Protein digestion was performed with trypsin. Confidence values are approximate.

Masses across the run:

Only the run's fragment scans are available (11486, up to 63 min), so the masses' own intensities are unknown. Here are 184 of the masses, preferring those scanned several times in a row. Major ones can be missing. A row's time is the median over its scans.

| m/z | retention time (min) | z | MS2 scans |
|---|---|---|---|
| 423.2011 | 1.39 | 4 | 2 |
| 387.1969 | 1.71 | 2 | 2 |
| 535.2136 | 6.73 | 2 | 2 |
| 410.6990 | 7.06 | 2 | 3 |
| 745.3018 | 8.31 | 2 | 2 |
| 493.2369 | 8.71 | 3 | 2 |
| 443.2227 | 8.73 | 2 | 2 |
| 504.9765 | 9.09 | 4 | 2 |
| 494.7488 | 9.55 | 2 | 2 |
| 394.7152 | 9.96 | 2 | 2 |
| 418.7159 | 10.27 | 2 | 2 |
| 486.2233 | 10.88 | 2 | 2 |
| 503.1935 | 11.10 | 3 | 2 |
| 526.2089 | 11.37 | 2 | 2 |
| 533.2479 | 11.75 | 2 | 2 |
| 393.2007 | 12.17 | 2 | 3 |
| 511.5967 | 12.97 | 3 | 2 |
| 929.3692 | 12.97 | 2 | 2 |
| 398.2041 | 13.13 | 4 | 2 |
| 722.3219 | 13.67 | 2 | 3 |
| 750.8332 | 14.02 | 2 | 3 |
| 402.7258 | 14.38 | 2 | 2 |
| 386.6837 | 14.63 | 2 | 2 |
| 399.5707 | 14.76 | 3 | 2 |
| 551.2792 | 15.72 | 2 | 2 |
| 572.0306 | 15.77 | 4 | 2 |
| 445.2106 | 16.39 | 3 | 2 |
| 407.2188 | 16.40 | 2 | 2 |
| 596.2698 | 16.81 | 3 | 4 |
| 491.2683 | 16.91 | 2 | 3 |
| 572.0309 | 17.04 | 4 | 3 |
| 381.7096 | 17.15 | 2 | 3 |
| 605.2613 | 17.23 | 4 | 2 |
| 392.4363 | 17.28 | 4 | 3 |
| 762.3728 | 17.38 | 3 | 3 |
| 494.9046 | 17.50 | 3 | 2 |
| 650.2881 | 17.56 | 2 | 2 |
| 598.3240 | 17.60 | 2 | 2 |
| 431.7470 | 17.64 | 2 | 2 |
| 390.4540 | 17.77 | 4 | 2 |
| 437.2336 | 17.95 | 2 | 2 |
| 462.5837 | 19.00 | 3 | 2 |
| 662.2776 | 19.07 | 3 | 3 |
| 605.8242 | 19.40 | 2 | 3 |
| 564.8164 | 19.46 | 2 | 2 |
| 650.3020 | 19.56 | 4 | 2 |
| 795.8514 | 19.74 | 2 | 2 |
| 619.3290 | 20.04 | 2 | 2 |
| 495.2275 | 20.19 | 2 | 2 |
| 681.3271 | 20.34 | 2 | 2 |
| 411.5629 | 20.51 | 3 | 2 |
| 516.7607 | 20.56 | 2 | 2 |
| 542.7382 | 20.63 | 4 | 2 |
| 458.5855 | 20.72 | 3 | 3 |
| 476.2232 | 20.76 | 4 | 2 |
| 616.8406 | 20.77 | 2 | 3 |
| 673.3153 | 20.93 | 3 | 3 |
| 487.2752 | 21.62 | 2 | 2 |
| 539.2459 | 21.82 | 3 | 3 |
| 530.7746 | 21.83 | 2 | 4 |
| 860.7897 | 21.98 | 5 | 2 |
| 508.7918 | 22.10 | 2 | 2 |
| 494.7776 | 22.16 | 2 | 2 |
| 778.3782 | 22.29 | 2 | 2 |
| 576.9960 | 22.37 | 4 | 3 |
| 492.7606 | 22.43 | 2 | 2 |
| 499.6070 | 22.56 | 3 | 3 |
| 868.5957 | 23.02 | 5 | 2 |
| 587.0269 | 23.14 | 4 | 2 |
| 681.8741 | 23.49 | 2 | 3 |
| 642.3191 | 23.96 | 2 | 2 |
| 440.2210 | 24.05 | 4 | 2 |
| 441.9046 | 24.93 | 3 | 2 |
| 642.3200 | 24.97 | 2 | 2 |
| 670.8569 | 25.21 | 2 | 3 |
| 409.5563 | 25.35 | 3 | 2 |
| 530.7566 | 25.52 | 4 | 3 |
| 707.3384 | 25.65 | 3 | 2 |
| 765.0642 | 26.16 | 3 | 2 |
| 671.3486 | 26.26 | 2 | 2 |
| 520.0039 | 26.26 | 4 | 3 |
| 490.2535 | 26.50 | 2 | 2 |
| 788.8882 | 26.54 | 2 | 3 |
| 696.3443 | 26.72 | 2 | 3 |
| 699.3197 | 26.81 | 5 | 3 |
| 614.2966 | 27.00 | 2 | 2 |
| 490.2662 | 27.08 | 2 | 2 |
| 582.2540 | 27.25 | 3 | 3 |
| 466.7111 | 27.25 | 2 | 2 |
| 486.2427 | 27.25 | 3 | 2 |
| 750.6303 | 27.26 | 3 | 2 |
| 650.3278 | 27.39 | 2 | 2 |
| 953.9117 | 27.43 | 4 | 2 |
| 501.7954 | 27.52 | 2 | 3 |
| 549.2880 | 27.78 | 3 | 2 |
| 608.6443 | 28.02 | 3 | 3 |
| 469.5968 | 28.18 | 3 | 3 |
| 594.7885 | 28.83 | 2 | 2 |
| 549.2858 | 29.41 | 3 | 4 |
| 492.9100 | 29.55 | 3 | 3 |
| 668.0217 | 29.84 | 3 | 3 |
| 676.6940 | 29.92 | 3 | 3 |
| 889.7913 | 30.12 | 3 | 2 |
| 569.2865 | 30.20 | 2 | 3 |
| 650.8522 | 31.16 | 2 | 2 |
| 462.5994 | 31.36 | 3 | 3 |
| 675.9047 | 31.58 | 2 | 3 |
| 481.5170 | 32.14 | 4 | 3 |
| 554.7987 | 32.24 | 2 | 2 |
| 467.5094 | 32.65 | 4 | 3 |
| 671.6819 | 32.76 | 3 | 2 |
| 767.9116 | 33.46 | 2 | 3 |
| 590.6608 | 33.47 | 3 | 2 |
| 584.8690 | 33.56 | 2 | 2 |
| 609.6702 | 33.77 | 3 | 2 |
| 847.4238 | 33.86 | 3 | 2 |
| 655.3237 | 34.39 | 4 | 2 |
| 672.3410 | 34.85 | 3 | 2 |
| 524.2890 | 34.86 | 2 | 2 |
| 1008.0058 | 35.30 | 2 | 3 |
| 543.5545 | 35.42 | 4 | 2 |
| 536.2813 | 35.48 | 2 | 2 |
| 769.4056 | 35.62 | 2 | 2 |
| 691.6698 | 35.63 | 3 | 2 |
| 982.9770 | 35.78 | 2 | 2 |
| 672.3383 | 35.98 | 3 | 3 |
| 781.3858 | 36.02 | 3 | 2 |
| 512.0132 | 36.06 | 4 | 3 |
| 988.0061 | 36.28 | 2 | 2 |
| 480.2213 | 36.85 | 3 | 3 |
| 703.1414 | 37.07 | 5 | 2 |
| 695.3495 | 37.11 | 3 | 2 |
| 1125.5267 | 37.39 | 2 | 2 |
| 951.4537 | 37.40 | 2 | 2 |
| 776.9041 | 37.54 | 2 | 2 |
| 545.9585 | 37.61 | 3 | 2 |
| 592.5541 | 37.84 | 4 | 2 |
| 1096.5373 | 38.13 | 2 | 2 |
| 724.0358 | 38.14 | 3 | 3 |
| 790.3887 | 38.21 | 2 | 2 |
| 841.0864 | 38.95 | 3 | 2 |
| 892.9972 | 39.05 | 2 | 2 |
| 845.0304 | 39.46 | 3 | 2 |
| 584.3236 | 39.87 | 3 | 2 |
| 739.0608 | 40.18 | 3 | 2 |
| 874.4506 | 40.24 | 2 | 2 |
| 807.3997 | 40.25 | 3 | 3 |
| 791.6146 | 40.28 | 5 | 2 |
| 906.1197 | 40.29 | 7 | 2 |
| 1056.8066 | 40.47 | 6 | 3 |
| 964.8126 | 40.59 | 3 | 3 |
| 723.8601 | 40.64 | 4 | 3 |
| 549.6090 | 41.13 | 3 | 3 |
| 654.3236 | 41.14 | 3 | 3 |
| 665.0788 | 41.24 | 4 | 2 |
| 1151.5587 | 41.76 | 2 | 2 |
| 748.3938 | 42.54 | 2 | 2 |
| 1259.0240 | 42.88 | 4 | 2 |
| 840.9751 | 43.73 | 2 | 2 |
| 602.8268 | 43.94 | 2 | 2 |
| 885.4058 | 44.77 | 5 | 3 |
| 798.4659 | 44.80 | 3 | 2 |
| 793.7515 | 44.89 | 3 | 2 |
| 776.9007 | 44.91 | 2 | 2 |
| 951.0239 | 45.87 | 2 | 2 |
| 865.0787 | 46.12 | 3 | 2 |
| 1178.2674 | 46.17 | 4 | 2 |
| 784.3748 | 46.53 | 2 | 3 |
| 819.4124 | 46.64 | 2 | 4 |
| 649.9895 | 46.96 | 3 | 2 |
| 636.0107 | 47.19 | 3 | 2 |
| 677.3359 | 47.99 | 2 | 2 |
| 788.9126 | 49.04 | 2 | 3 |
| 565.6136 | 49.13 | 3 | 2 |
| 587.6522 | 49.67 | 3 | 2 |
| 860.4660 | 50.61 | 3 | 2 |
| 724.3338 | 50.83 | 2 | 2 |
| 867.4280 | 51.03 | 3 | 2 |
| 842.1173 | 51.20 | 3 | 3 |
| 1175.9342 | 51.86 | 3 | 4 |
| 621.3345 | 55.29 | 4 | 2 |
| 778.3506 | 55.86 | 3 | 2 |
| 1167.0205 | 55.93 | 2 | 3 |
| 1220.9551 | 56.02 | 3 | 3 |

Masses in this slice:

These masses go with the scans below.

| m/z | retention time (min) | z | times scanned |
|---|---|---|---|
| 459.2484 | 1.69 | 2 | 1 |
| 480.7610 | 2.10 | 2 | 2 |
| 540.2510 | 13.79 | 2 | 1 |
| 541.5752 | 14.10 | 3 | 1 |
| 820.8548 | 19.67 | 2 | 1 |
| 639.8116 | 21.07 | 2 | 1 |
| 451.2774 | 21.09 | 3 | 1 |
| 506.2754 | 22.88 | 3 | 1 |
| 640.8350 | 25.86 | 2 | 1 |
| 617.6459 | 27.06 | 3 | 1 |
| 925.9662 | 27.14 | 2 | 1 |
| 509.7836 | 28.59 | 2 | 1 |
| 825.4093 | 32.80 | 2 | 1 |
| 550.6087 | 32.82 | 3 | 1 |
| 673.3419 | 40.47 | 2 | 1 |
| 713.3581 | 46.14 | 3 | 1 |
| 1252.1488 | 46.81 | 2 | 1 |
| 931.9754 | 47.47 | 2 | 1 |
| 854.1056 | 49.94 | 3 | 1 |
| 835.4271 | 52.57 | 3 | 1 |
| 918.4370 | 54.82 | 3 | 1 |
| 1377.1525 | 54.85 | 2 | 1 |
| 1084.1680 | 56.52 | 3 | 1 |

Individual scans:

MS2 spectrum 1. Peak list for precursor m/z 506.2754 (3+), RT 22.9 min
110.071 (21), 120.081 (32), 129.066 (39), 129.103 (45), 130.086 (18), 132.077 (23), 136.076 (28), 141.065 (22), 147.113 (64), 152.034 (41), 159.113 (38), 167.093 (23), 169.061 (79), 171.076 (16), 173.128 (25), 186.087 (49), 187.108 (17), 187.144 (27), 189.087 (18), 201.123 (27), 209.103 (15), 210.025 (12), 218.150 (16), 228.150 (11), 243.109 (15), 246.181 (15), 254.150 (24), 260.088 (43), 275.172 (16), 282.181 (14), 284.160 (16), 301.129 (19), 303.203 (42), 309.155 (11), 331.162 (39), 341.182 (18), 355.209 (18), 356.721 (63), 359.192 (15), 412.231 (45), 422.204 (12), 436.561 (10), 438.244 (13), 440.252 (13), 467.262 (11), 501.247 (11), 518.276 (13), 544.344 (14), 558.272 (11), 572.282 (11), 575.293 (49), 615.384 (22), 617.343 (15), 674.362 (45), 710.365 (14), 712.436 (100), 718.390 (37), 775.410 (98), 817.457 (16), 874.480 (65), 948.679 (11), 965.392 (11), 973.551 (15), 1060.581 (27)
Best candidate: GQGTLSVVTVYH(+57.02)AK
Reliability: leaning, 70%
Other candidates: other (doubtful, 30%)
Explained peaks:
147.11 → y1
218.15 → y2
412.23 → y3
575.29 → y4
674.36 → y5
775.41 → y6
874.48 → y7
973.55 → y8
1060.58 → y9
186.09 → b2
243.11 → b3
129.10 → y1-H2O
130.09 → y1-NH3
201.12 → y2-NH3
558.27 → y4-NH3
169.06 → b2-NH3
359.19 → internal-GTLS
110.07 → Imm-H
136.08 → Imm-Y

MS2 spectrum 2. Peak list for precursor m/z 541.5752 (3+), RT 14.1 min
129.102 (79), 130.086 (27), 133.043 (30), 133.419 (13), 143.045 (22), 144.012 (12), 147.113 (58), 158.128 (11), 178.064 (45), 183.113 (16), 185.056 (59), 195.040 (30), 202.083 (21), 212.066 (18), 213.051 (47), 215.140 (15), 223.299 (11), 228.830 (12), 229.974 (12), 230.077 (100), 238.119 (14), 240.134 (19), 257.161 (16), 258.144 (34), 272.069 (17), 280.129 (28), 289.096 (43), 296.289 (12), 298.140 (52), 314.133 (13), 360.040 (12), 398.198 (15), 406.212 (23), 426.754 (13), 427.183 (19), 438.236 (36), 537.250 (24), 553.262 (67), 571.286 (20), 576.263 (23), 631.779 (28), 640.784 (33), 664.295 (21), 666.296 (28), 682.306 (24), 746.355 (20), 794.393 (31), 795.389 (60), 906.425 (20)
Best candidate: DNLEDNQKEMMQK
Reliability: confident, 99%
Explained peaks:
147.11 → y1
406.21 → y3
537.25 → y4
666.30 → y5
794.39 → y6
576.26 → y9++
640.78 → y10++
230.08 → b2
129.10 → y1-H2O
130.09 → y1-NH3
257.16 → y2-H2O
258.14 → y2-NH3
631.78 → y10-H2O++
212.07 → b2-H2O
213.05 → b2-NH3
202.08 → a2

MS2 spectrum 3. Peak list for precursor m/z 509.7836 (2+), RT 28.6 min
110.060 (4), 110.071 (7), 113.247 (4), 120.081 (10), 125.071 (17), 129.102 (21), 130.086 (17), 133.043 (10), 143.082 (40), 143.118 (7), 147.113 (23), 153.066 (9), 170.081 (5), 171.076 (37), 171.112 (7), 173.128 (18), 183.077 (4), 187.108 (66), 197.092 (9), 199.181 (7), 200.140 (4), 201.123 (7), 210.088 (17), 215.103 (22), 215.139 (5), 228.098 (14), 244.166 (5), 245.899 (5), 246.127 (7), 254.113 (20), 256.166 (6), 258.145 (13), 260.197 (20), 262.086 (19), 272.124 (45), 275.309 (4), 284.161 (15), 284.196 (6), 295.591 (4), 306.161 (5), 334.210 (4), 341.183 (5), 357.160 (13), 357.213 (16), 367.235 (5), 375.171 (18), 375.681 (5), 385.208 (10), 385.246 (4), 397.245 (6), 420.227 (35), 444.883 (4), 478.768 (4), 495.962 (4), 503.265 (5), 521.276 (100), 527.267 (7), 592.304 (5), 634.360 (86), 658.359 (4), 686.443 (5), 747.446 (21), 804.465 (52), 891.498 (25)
Best candidate: (+26.02)-TSGLITC(+57.02)LK
Reliability: fairly confident, 85%
Other candidates: other (doubtful, 15%)
Explained peaks:
147.11 → y1
260.20 → y2
420.23 → y3
521.28 → y4
634.36 → y5
747.45 → y6
804.47 → y7
891.50 → y8
215.10 → b2
272.12 → b3
385.21 → b4
129.10 → y1-H2O
130.09 → y1-NH3
503.27 → y4-H2O
197.09 → b2-H2O
254.11 → b3-H2O
187.11 → a2
357.21 → a4
143.12 → internal-GL-CO
171.11 → internal-GL
215.14 → internal-IT
258.15 → internal-SGL
262.09 → internal-TC(+57.02)
284.20 → internal-GLI
357.16 → internal-ITC(+57.02)-H2O
375.17 → internal-ITC(+57.02)
385.25 → internal-GLIT
133.04 → Imm-C(cam)

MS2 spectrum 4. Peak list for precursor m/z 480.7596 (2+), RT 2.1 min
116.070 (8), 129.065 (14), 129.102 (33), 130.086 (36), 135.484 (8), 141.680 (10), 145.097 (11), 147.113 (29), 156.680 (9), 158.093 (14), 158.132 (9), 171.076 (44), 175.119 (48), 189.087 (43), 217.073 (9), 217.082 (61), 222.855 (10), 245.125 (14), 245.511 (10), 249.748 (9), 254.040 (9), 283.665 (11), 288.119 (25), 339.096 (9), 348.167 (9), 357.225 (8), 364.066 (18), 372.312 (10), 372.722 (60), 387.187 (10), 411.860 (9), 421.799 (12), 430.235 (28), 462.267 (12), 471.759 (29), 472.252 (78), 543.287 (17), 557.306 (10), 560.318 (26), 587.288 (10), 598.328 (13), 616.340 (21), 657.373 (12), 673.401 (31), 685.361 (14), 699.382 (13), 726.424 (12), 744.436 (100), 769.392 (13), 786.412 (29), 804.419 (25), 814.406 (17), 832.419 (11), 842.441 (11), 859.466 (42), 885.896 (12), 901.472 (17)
Best candidate: TDALRQEK
Reliability: confident, 99%
Explained peaks:
147.11 → y1
560.32 → y4
673.40 → y5
744.44 → y6
372.72 → y6++
859.47 → y7
430.24 → y7++
217.08 → b2
288.12 → b3
557.31 → b5
685.36 → b6
814.41 → b7
129.10 → y1-H2O
130.09 → y1-NH3
387.19 → y3-NH3
543.29 → y4-NH3
726.42 → y6-H2O
842.44 → y7-NH3
189.09 → a2
786.41 → a7
471.76 → precursor-H2O++
472.25 → precursor-NH3++

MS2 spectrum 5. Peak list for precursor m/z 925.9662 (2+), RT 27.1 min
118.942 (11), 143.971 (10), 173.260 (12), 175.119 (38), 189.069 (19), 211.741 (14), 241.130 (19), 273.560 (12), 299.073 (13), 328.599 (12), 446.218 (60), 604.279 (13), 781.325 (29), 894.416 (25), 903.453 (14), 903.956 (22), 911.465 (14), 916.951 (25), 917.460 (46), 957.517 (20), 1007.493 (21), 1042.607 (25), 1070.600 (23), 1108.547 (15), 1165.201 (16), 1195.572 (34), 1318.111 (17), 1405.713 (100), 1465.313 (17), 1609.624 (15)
Best candidate: GMTRPLSTLIGSSQSC(+57.02)R
Reliability: confident, 99%
Explained peaks:
175.12 → y1
781.33 → y7
894.42 → y8
1007.49 → y9
1108.55 → y10
1195.57 → y11
1405.71 → y13
189.07 → b2
446.22 → b4
957.52 → b9
1070.60 → b10
1042.61 → a10
916.95 → precursor-H2O++
917.46 → precursor-H2O++ isotope

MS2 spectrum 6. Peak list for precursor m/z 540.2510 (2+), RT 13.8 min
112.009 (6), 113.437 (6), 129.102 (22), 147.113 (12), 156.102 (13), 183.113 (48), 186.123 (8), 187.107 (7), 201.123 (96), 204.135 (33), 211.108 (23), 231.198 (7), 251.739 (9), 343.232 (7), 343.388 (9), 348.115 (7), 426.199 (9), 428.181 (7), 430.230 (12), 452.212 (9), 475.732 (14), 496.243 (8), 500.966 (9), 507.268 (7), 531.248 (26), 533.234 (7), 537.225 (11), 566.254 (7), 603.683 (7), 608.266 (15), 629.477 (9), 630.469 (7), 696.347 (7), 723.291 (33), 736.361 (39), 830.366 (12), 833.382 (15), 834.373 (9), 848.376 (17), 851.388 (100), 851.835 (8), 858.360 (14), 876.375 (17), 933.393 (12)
Best candidate: EVDGLNPEGK + a sodium ion in place of a proton (+21.982 Da) (site open)
Reliability: fairly confident, 90%
Explained peaks:
147.11 → y1
204.14 → y2
452.21 → y4
566.25 → y5
736.36 → y7
851.39 → y8
426.20 → y8++
475.73 → y9++
876.38 → b8
933.39 → b9
129.10 → y1-H2O
186.12 → y2-H2O
187.11 → y2-NH3
833.38 → y8-H2O
211.11 → b2-H2O
496.24 → b5-H2O
858.36 → b8-H2O
201.12 → a2
848.38 → a8
531.25 → precursor-H2O++

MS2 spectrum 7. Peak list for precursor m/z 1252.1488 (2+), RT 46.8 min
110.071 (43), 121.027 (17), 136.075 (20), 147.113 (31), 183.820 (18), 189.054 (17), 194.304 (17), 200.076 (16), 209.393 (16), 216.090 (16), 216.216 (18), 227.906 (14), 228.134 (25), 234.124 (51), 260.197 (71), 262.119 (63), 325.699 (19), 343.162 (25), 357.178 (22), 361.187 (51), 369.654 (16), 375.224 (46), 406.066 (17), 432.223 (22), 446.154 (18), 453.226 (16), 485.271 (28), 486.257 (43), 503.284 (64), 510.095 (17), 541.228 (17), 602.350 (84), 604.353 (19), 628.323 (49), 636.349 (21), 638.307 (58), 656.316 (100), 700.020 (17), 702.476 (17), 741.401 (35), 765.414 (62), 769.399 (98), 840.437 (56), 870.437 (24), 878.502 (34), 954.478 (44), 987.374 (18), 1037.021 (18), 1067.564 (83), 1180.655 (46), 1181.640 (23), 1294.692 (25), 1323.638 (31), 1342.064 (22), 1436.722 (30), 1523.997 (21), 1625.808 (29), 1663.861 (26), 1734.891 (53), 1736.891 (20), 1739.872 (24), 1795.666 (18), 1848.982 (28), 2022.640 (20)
Best candidate: NFVASHIANILNSEDLYVQDLK
Reliability: confident, 99%
Explained peaks:
147.11 → y1
260.20 → y2
375.22 → y3
503.28 → y4
602.35 → y5
765.41 → y6
878.50 → y7
1323.64 → y11
1436.72 → y12
1663.86 → y14
1734.89 → y15
262.12 → b2
361.19 → b3
432.22 → b4
656.32 → b6
769.40 → b7
840.44 → b8
954.48 → b9
1067.56 → b10
1180.66 → b11
1294.69 → b12
485.27 → y4-H2O
486.26 → y4-NH3
638.31 → b6-H2O
234.12 → a2
628.32 → a6
741.40 → a7
228.13 → internal-NI
343.16 → internal-VQD
357.18 → internal-QDL
446.15 → internal-NSED
110.07 → Imm-H
136.08 → Imm-Y

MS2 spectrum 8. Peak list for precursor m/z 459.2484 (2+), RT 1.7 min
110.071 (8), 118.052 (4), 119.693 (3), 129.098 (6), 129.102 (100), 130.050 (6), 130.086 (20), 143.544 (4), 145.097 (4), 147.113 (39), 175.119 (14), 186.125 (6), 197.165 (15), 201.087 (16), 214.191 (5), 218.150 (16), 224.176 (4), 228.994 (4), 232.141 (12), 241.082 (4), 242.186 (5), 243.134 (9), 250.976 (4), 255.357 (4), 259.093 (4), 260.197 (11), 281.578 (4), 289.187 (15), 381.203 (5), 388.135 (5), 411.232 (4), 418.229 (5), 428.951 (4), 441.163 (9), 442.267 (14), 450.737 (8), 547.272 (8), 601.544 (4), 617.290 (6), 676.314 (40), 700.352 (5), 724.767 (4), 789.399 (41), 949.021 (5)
Best candidate: KIEEEAAK
Reliability: confident, 99%
Explained peaks:
147.11 → y1
218.15 → y2
289.19 → y3
418.23 → y4
547.27 → y5
676.31 → y6
789.40 → y7
242.19 → b2
700.35 → b6
129.10 → y1-H2O
130.09 → y1-NH3
224.18 → b2-H2O
214.19 → a2
450.74 → precursor-NH3++
201.09 → internal-EA
241.08 → internal-EE-H2O
243.13 → internal-IE
259.09 → internal-EE
388.14 → internal-EEE

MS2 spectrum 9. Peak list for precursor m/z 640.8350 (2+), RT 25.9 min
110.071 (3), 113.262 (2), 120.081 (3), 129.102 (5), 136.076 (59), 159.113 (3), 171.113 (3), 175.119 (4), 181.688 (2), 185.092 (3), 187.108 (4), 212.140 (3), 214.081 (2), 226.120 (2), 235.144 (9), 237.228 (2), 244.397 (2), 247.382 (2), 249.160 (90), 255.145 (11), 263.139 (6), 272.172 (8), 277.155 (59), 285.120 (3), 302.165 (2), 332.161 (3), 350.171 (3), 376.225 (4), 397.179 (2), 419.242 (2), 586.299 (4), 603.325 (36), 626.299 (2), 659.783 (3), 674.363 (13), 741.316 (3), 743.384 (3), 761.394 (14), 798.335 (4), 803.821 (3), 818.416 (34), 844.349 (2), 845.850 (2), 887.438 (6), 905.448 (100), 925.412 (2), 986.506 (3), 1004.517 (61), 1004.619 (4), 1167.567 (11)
Best candidate: IYVSGSAPSFPR
Reliability: confident, 99%
Explained peaks:
175.12 → y1
272.17 → y2
419.24 → y3
603.33 → y5
674.36 → y6
761.39 → y7
818.42 → y8
905.45 → y9
1004.52 → y10
277.16 → b2
376.23 → b3
255.15 → y2-NH3
586.30 → y5-NH3
743.38 → y7-H2O
887.44 → y9-H2O
986.51 → y10-H2O
249.16 → a2
159.11 → internal-VS-CO
185.09 → internal-PS
187.11 → internal-VS
235.14 → internal-YV-CO
263.14 → internal-YV
332.16 → internal-PSF
350.17 → internal-YVS
120.08 → Imm-F
136.08 → Imm-Y

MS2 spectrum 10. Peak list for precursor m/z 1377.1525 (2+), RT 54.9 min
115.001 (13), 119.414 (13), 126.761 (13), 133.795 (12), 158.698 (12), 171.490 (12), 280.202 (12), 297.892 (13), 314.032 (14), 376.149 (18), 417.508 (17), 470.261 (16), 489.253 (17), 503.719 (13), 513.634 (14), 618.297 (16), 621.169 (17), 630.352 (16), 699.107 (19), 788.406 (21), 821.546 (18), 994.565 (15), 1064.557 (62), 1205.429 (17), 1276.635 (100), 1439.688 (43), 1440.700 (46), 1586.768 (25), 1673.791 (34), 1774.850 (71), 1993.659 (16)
Best candidate: STVSLTC(+57.02)MVTSFYPDYIAVEWQR
Reliability: fairly confident, 90%
Explained peaks:
489.25 → y3
618.30 → y4
788.41 → y6
1064.56 → y8
1276.64 → y10
1439.69 → y11
1586.77 → y12
1673.79 → y13
1774.85 → y14
470.26 → b5-H2O
376.15 → internal-YPD
1440.70 → y11 isotope

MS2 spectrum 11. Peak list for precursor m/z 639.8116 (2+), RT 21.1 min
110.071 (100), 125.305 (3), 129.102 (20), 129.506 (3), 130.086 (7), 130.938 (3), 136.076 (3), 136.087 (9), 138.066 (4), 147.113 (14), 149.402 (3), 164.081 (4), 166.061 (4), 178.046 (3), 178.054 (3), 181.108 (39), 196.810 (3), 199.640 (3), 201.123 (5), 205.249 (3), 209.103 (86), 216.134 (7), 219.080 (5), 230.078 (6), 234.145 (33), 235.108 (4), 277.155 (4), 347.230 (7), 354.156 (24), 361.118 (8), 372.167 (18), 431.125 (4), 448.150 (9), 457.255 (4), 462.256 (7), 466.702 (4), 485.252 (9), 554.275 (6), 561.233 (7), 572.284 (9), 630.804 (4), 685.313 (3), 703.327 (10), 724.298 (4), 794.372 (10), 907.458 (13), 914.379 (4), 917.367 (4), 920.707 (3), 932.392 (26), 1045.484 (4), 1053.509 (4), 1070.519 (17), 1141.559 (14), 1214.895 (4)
Best candidate: HAYLSMNDISK
Reliability: confident, 99%
Explained peaks:
147.11 → y1
234.15 → y2
347.23 → y3
462.26 → y4
794.37 → y7
907.46 → y8
1070.52 → y9
1141.56 → y10
209.10 → b2
372.17 → b3
485.25 → b4
572.28 → b5
703.33 → b6
932.39 → b8
466.70 → b8++
1045.48 → b9
129.10 → y1-H2O
130.09 → y1-NH3
216.13 → y2-H2O
354.16 → b3-H2O
554.28 → b5-H2O
685.31 → b6-H2O
914.38 → b8-H2O
181.11 → a2
457.26 → a4
630.80 → precursor-H2O++
201.12 → internal-LS
219.08 → internal-SM
230.08 → internal-ND
235.11 → internal-AY
277.16 → internal-YL
361.12 → internal-MND
448.15 → internal-SMND
110.07 → Imm-H
136.08 → Imm-Y

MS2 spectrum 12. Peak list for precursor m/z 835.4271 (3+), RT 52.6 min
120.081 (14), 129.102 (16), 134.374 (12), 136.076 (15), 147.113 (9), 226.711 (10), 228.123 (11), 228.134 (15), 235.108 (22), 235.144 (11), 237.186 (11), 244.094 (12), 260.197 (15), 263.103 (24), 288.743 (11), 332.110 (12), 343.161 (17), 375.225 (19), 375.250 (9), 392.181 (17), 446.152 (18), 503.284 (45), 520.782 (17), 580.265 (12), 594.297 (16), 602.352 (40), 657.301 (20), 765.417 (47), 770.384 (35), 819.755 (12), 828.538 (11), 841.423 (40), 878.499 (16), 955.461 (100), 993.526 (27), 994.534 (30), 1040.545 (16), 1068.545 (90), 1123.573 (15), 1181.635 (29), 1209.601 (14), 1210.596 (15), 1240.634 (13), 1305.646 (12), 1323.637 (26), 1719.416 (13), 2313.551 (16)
Relative to scan 7, this peptide measures about 0.98 Da heavier. Shared peaks include that scan's y1, y2, y3, y4, y5, y6, y7 and y11. Shifted by that mass: that scan's b6 to 657.30, b7 to 770.38, b8 to 841.42, b9 to 955.46, b10 to 1068.55.
Best candidate: N(+0.98)FVASHIANILNSEDLYVQDLK
Reliability: confident, 98%
Explained peaks:
147.11 → y1
260.20 → y2
375.23 → y3
503.28 → y4
602.35 → y5
765.42 → y6
878.50 → y7
993.53 → y8
1209.60 → y10
1323.64 → y11
263.10 → b2
657.30 → b6
770.38 → b7
841.42 → b8
955.46 → b9
1068.55 → b10
1181.64 → b11
129.10 → y1-H2O
1305.65 → y11-H2O
235.11 → a2
228.13 → internal-NI
244.09 → internal-QD
332.11 → internal-SED
343.16 → internal-VQD
392.18 → internal-DLY
446.15 → internal-NSED
120.08 → Imm-F
136.08 → Imm-Y
994.53 → y8 isotope
1210.60 → y10 isotope

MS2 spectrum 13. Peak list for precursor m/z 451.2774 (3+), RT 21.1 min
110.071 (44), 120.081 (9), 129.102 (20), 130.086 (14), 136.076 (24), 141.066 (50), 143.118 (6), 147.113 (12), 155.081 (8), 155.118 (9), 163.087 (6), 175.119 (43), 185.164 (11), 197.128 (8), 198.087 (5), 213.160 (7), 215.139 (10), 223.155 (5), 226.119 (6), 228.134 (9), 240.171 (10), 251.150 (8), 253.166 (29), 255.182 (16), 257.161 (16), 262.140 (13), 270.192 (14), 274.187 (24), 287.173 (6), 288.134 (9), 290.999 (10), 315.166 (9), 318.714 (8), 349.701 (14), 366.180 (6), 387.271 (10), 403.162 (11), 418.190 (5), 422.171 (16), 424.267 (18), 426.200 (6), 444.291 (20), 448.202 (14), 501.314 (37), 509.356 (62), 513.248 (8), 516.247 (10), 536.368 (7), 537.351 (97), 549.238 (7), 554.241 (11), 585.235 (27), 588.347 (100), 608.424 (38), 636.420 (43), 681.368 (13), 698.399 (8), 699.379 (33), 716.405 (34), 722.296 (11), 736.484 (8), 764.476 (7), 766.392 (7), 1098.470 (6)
Best candidate: LRPGIVQSGGIVR
Reliability: confident, 99%
Explained peaks:
175.12 → y1
274.19 → y2
387.27 → y3
444.29 → y4
501.31 → y5
588.35 → y6
716.41 → y7
270.19 → b2
424.27 → b4
537.35 → b5
636.42 → b6
318.71 → b6++
764.48 → b7
257.16 → y2-NH3
698.40 → y7-H2O
699.38 → y7-NH3
349.70 → y7-H2O++
253.17 → b2-NH3
509.36 → a5
608.42 → a6
736.48 → a7
155.08 → internal-PG
185.16 → internal-IV-CO
213.16 → internal-IV
228.13 → internal-VQ
315.17 → internal-VQS

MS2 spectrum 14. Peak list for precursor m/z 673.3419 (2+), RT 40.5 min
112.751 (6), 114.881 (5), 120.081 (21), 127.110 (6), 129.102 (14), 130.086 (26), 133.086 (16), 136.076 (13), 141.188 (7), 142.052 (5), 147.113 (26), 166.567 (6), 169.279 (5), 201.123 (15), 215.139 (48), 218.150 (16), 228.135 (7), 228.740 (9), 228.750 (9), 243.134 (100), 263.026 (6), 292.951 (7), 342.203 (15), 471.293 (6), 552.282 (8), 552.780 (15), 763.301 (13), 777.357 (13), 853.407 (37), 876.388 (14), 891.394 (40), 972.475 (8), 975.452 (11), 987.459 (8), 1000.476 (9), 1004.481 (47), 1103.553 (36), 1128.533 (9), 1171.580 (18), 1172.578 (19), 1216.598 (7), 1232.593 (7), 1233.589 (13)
Best candidate: LEVLNFDFQAK with a sodium ion in place of a proton (+21.982 Da); the site is not settled
Reliability: fairly confident, 90%
Explained peaks:
147.11 → y1
218.15 → y2
777.36 → y6
891.39 → y7
1004.48 → y8
1103.55 → y9
552.28 → y9++
1232.59 → y10
243.13 → b2
342.20 → b3
853.41 → b7
1000.48 → b8
1128.53 → b9
129.10 → y1-H2O
130.09 → y1-NH3
201.12 → y2-NH3
987.46 → y8-NH3
215.14 → a2
972.48 → a8
228.14 → internal-LN
120.08 → Imm-F

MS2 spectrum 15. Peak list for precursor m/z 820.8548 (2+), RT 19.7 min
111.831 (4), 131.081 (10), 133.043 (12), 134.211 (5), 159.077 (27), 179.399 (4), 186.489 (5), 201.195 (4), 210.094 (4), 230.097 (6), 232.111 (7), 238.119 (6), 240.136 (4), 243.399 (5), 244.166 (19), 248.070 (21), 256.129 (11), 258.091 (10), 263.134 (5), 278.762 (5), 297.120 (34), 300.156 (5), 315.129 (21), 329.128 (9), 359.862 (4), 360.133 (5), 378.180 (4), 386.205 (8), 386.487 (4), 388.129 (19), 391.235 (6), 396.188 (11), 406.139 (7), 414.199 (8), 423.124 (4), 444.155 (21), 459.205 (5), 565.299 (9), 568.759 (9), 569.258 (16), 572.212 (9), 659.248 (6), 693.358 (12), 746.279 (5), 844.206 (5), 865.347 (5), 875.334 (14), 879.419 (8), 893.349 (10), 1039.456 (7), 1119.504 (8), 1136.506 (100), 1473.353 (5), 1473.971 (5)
Best candidate: SASC(+57.02)VPC(+57.02)ADQSSFPK
Reliability: confident, 99%
Explained peaks:
244.17 → y2
391.24 → y3
565.30 → y5
693.36 → y6
879.42 → y8
1039.46 → y9
1136.51 → y10
568.76 → y10++
159.08 → b2
406.14 → b4
388.13 → b4-H2O
131.08 → a2
230.10 → internal-PC(+57.02)-CO
248.07 → internal-SC(+57.02)
258.09 → internal-PC(+57.02)
315.13 → internal-ADQ
329.13 → internal-PC(+57.02)A
444.16 → internal-PC(+57.02)AD
572.21 → internal-PC(+57.02)ADQ
659.25 → internal-PC(+57.02)ADQS
133.04 → Imm-C(cam)

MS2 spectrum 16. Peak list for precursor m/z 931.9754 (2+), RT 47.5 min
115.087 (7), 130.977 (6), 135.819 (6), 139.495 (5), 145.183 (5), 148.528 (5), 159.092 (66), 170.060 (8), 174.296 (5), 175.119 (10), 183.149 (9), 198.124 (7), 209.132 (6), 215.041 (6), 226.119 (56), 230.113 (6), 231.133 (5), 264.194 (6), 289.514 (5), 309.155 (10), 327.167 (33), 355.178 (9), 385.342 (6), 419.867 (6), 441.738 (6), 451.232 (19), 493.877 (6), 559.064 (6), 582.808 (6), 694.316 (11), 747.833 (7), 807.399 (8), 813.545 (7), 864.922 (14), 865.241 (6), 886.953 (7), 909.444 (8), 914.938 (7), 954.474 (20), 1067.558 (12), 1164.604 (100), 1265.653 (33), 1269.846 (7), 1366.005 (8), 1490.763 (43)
Best candidate: VSWPQTPIFIQDFER
Reliability: confident, 99%
Explained peaks:
175.12 → y1
451.23 → y3
694.32 → y5
807.40 → y6
954.47 → y7
1067.56 → y8
1164.60 → y9
582.81 → y9++
1265.65 → y10
1490.76 → y12
355.18 → b3-H2O
198.12 → internal-PQ-CO
226.12 → internal-PQ
230.11 → internal-QT
309.16 → internal-PQT-H2O
327.17 → internal-PQT
159.09 → Imm-W

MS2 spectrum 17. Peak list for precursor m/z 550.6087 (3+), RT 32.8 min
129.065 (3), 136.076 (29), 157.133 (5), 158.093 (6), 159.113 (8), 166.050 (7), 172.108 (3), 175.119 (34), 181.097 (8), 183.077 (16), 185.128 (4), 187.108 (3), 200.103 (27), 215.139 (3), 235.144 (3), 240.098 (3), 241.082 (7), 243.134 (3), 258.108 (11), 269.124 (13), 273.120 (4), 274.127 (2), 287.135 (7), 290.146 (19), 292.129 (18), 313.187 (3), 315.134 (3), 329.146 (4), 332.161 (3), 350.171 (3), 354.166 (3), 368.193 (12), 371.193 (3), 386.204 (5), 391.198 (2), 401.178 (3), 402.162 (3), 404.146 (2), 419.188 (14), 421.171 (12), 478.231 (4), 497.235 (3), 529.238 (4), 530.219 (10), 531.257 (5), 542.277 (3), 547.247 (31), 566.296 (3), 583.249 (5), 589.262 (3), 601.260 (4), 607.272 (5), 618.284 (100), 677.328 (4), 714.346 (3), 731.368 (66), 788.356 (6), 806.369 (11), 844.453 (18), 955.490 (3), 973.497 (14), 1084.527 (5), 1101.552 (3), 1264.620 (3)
Best candidate: AQSVYQELLAQEDR
Reliability: confident, 99%
Explained peaks:
175.12 → y1
290.15 → y2
419.19 → y3
547.25 → y4
274.13 → y4++
618.28 → y5
731.37 → y6
844.45 → y7
973.50 → y8
1101.55 → y9
1264.62 → y10
200.10 → b2
287.14 → b3
386.20 → b4
677.33 → b6
806.37 → b7
158.09 → y1-NH3
273.12 → y2-NH3
401.18 → y3-H2O
402.16 → y3-NH3
529.24 → y4-H2O
530.22 → y4-NH3
601.26 → y5-NH3
714.35 → y6-NH3
955.49 → y8-H2O
1084.53 → y9-NH3
542.28 → y9-H2O++
183.08 → b2-NH3
269.12 → b3-H2O
368.19 → b4-H2O
531.26 → b5-H2O
788.36 → b7-H2O
172.11 → a2
157.13 → internal-LA-CO
159.11 → internal-SV-CO
185.13 → internal-LA
187.11 → internal-SV
215.14 → internal-EL-CO
240.10 → internal-QE-H2O
243.13 → internal-EL
258.11 → internal-QE
292.13 → internal-YQ
313.19 → internal-LAQ
329.15 → internal-AQE
332.16 → internal-SVY-H2O
350.17 → internal-SVY
371.19 → internal-QEL
391.20 → internal-VYQ
421.17 → internal-YQE
478.23 → internal-QSVY
136.08 → Imm-Y

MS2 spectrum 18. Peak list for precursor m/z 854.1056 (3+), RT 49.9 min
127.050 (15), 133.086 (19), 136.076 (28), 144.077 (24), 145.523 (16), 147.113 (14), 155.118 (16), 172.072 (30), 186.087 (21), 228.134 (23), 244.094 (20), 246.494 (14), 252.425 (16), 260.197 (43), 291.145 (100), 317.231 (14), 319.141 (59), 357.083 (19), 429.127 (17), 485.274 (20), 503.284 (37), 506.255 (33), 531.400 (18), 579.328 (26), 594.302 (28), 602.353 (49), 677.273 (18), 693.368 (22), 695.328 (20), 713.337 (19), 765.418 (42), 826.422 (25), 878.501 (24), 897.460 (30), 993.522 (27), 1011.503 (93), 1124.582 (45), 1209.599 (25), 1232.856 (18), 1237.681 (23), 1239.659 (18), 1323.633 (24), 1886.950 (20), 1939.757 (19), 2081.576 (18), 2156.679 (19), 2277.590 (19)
Relative to scan 7, the neutral mass is about 57.01 Da heavier. The peaks in common include that scan's y1, y2, y4, y5, y6, y7 and y11. Shifted by that mass: that scan's b6 to 713.34, b7 to 826.42, b8 to 897.46, b9 to 1011.50, b10 to 1124.58.
Best candidate: (+57.02)-NFVASHIANILNSEDLYVQDLK
Reliability: fairly confident, 90%
Explained peaks:
147.11 → y1
260.20 → y2
503.28 → y4
602.35 → y5
765.42 → y6
878.50 → y7
993.52 → y8
1209.60 → y10
1323.63 → y11
172.07 → b1
319.14 → b2
713.34 → b6
826.42 → b7
897.46 → b8
1011.50 → b9
506.26 → b9++
1124.58 → b10
1237.68 → b11
485.27 → y4-H2O
695.33 → b6-H2O
144.08 → a1
291.15 → a2
186.09 → internal-AN
228.13 → internal-NI
244.09 → internal-QD
136.08 → Imm-Y

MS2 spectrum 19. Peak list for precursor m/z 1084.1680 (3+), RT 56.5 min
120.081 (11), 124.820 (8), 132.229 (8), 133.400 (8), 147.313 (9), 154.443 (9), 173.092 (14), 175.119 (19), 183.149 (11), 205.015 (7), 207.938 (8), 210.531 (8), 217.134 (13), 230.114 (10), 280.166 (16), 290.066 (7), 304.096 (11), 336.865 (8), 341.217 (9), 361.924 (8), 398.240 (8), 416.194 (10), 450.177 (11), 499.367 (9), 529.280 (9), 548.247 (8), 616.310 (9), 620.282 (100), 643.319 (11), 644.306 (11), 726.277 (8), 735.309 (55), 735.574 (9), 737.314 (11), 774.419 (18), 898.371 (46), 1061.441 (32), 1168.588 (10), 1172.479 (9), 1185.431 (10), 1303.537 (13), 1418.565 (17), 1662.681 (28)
Best candidate: TAGFGINILGMDPLSTPFDNQYYN(+0.98)GLC(+57.02)DR
Reliability: fairly confident, 90%
Explained peaks:
175.12 → y1
450.18 → y3
620.28 → y5
735.31 → y6
898.37 → y7
1061.44 → y8
1303.54 → y10
1418.57 → y11
1662.68 → y13
173.09 → b2
230.11 → b3
774.42 → b8
416.19 → b5-H2O
529.28 → b6-H2O
643.32 → b7-H2O
644.31 → b7-NH3
304.10 → internal-GMD
341.22 → internal-INI
398.24 → internal-GINI
120.08 → Imm-F

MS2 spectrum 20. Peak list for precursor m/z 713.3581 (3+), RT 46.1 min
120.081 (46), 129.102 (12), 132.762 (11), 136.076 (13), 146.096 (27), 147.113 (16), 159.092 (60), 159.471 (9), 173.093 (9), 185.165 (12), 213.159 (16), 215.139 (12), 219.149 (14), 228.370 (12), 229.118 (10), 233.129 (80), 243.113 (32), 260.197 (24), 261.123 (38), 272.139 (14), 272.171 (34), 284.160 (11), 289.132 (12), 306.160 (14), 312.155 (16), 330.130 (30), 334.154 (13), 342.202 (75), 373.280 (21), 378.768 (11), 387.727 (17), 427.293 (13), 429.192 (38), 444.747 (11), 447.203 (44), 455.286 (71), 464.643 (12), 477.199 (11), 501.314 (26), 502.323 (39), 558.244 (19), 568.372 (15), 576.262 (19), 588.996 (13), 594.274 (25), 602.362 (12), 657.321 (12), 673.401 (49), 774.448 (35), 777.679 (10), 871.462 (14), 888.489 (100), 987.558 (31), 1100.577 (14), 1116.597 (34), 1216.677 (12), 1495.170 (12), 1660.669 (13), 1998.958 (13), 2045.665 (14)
Best candidate: (+26.02)-FSWFVDDVEVNTATTKPR
Reliability: fairly confident, 90%
Explained peaks:
272.17 → y2
501.31 → y4
602.36 → y5
673.40 → y6
774.45 → y7
387.73 → y7++
888.49 → y8
444.75 → y8++
987.56 → y9
1116.60 → y10
261.12 → b2
447.20 → b3
594.27 → b4
871.46 → y8-NH3
243.11 → b2-H2O
429.19 → b3-H2O
576.26 → b4-H2O
146.10 → a1
233.13 → a2
173.09 → internal-TA
229.12 → internal-VE
306.16 → internal-WF-CO
330.13 → internal-VDD
334.15 → internal-WF
477.20 → internal-FVDD
120.08 → Imm-F
159.09 → Imm-W

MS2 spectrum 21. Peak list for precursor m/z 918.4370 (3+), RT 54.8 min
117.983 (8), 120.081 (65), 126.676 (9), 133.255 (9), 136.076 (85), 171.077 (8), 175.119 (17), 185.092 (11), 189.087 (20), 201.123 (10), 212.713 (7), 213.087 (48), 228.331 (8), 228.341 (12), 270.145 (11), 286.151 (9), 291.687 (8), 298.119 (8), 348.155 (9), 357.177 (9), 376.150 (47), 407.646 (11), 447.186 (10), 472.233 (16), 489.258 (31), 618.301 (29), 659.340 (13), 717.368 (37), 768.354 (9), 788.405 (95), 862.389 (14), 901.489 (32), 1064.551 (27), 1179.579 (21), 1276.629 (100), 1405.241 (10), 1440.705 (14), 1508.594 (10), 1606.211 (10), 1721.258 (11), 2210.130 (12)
The same neutral mass as scan 10, in a different charge state and at about the same time. The peaks in common include scan 10's y3, y4, y6, y8 and y10.
Best candidate: STVSLTC(+57.02)MVTSFYPDYIAVEWQR
Reliability: fairly confident, 90%
Explained peaks:
175.12 → y1
489.26 → y3
618.30 → y4
717.37 → y5
788.41 → y6
901.49 → y7
1064.55 → y8
1179.58 → y9
1276.63 → y10
189.09 → b2
286.15 → y2-NH3
472.23 → y3-NH3
171.08 → b2-H2O
270.15 → b3-H2O
357.18 → b4-H2O
185.09 → internal-PD-CO
201.12 → internal-TV
213.09 → internal-PD
376.15 → internal-YPD
659.34 → internal-PDYIAV
120.08 → Imm-F
136.08 → Imm-Y

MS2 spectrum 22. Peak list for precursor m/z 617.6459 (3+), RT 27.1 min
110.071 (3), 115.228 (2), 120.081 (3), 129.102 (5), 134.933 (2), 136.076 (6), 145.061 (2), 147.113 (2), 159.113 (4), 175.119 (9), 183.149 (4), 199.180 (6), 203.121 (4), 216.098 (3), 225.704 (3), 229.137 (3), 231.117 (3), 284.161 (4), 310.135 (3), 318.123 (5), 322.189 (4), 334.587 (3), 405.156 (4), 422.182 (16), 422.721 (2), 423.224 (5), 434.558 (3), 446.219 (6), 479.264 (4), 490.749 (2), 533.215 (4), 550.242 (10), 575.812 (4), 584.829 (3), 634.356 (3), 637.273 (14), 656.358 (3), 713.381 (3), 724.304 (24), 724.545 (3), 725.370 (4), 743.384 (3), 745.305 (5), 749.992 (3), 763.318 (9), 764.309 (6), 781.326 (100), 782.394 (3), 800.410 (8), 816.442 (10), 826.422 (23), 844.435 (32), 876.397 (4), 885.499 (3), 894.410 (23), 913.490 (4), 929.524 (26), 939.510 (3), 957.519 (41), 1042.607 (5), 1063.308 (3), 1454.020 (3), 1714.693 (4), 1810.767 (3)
Same neutral mass as scan 5, in a different charge state and at about the same time. The peaks in common include scan 5's b4, b9, y1, y7 and y8.
Best candidate: GMTRPLSTLIGSSQSC(+57.02)R
Reliability: confident, 99%
Explained peaks:
175.12 → y1
422.18 → y3
550.24 → y4
637.27 → y5
724.30 → y6
781.33 → y7
894.41 → y8
446.22 → b4
656.36 → b6
743.38 → b7
844.44 → b8
422.72 → b8++
957.52 → b9
479.26 → b9++
318.12 → y2-NH3
405.16 → y3-NH3
533.22 → y4-NH3
310.14 → y5-H2O++
763.32 → y7-H2O
876.40 → y8-H2O
725.37 → b7-H2O
826.42 → b8-H2O
939.51 → b9-H2O
816.44 → a8
929.52 → a9
145.06 → internal-GS
216.10 → internal-SQ

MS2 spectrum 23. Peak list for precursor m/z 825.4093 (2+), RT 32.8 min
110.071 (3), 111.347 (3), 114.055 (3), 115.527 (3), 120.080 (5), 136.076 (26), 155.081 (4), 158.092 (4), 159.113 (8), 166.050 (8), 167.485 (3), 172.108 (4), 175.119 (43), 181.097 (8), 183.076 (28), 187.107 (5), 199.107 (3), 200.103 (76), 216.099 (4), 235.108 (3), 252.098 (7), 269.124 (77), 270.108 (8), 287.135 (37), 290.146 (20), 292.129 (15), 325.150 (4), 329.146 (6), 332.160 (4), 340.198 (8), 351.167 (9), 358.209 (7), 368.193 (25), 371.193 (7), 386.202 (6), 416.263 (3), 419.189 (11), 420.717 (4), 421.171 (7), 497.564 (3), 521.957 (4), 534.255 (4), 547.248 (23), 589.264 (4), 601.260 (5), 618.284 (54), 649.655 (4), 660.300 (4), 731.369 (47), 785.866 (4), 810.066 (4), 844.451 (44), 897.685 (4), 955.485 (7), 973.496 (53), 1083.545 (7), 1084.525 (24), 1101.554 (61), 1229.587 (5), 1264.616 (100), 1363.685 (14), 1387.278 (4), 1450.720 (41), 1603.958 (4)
Same neutral mass as scan 17, in a different charge state and at about the same time. The peaks in common include that scan's y3, y4, y5, y6, y7, y8, y9 and y10.
Best candidate: AQSVYQELLAQEDR
Reliability: confident, 99%
Explained peaks:
175.12 → y1
290.15 → y2
419.19 → y3
547.25 → y4
618.28 → y5
731.37 → y6
844.45 → y7
973.50 → y8
1101.55 → y9
1264.62 → y10
1363.69 → y11
1450.72 → y12
200.10 → b2
287.14 → b3
386.20 → b4
158.09 → y1-NH3
601.26 → y5-NH3
955.49 → y8-H2O
1083.55 → y9-H2O
1084.53 → y9-NH3
183.08 → b2-NH3
269.12 → b3-H2O
270.11 → b3-NH3
368.19 → b4-H2O
660.30 → b6-NH3
172.11 → a2
358.21 → a4
159.11 → internal-SV-CO
187.11 → internal-SV
216.10 → internal-QS
292.13 → internal-YQ
329.15 → internal-AQE
371.19 → internal-QEL
421.17 → internal-YQE
534.26 → internal-YQEL
136.08 → Imm-Y

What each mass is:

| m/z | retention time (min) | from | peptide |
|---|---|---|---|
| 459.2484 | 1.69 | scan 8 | KIEEEAAK |
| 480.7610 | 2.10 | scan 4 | TDALRQEK |
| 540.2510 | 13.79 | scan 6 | EVDGLNPEGK, carrying a sodium ion in place of a proton (+21.982 Da) at an undetermined site |
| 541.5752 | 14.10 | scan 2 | DNLEDNQKEMMQK |
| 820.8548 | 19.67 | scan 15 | SASC(+57.02)VPC(+57.02)ADQSSFPK |
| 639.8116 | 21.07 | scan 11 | HAYLSMNDISK |
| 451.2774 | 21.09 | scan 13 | LRPGIVQSGGIVR |
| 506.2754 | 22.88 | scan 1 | GQGTLSVVTVYH(+57.02)AK (uncertain) |
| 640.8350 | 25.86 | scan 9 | IYVSGSAPSFPR |
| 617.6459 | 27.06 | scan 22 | GMTRPLSTLIGSSQSC(+57.02)R |
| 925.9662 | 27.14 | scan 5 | GMTRPLSTLIGSSQSC(+57.02)R |
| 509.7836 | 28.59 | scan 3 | (+26.02)-TSGLITC(+57.02)LK |
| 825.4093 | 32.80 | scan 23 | AQSVYQELLAQEDR |
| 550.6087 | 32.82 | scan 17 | AQSVYQELLAQEDR |
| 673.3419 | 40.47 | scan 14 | LEVLNFDFQAK with a sodium ion in place of a proton (+21.982 Da); the site is not settled |
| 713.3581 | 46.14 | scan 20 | (+26.02)-FSWFVDDVEVNTATTKPR |
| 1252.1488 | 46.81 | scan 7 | NFVASHIANILNSEDLYVQDLK |
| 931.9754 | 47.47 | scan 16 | VSWPQTPIFIQDFER |
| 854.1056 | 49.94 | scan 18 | (+57.02)-NFVASHIANILNSEDLYVQDLK |
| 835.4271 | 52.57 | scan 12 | N(+0.98)FVASHIANILNSEDLYVQDLK |
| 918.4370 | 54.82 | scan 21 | STVSLTC(+57.02)MVTSFYPDYIAVEWQR |
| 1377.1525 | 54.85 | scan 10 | STVSLTC(+57.02)MVTSFYPDYIAVEWQR |
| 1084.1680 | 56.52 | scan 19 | TAGFGINILGMDPLSTPFDNQYYN(+0.98)GLC(+57.02)DR |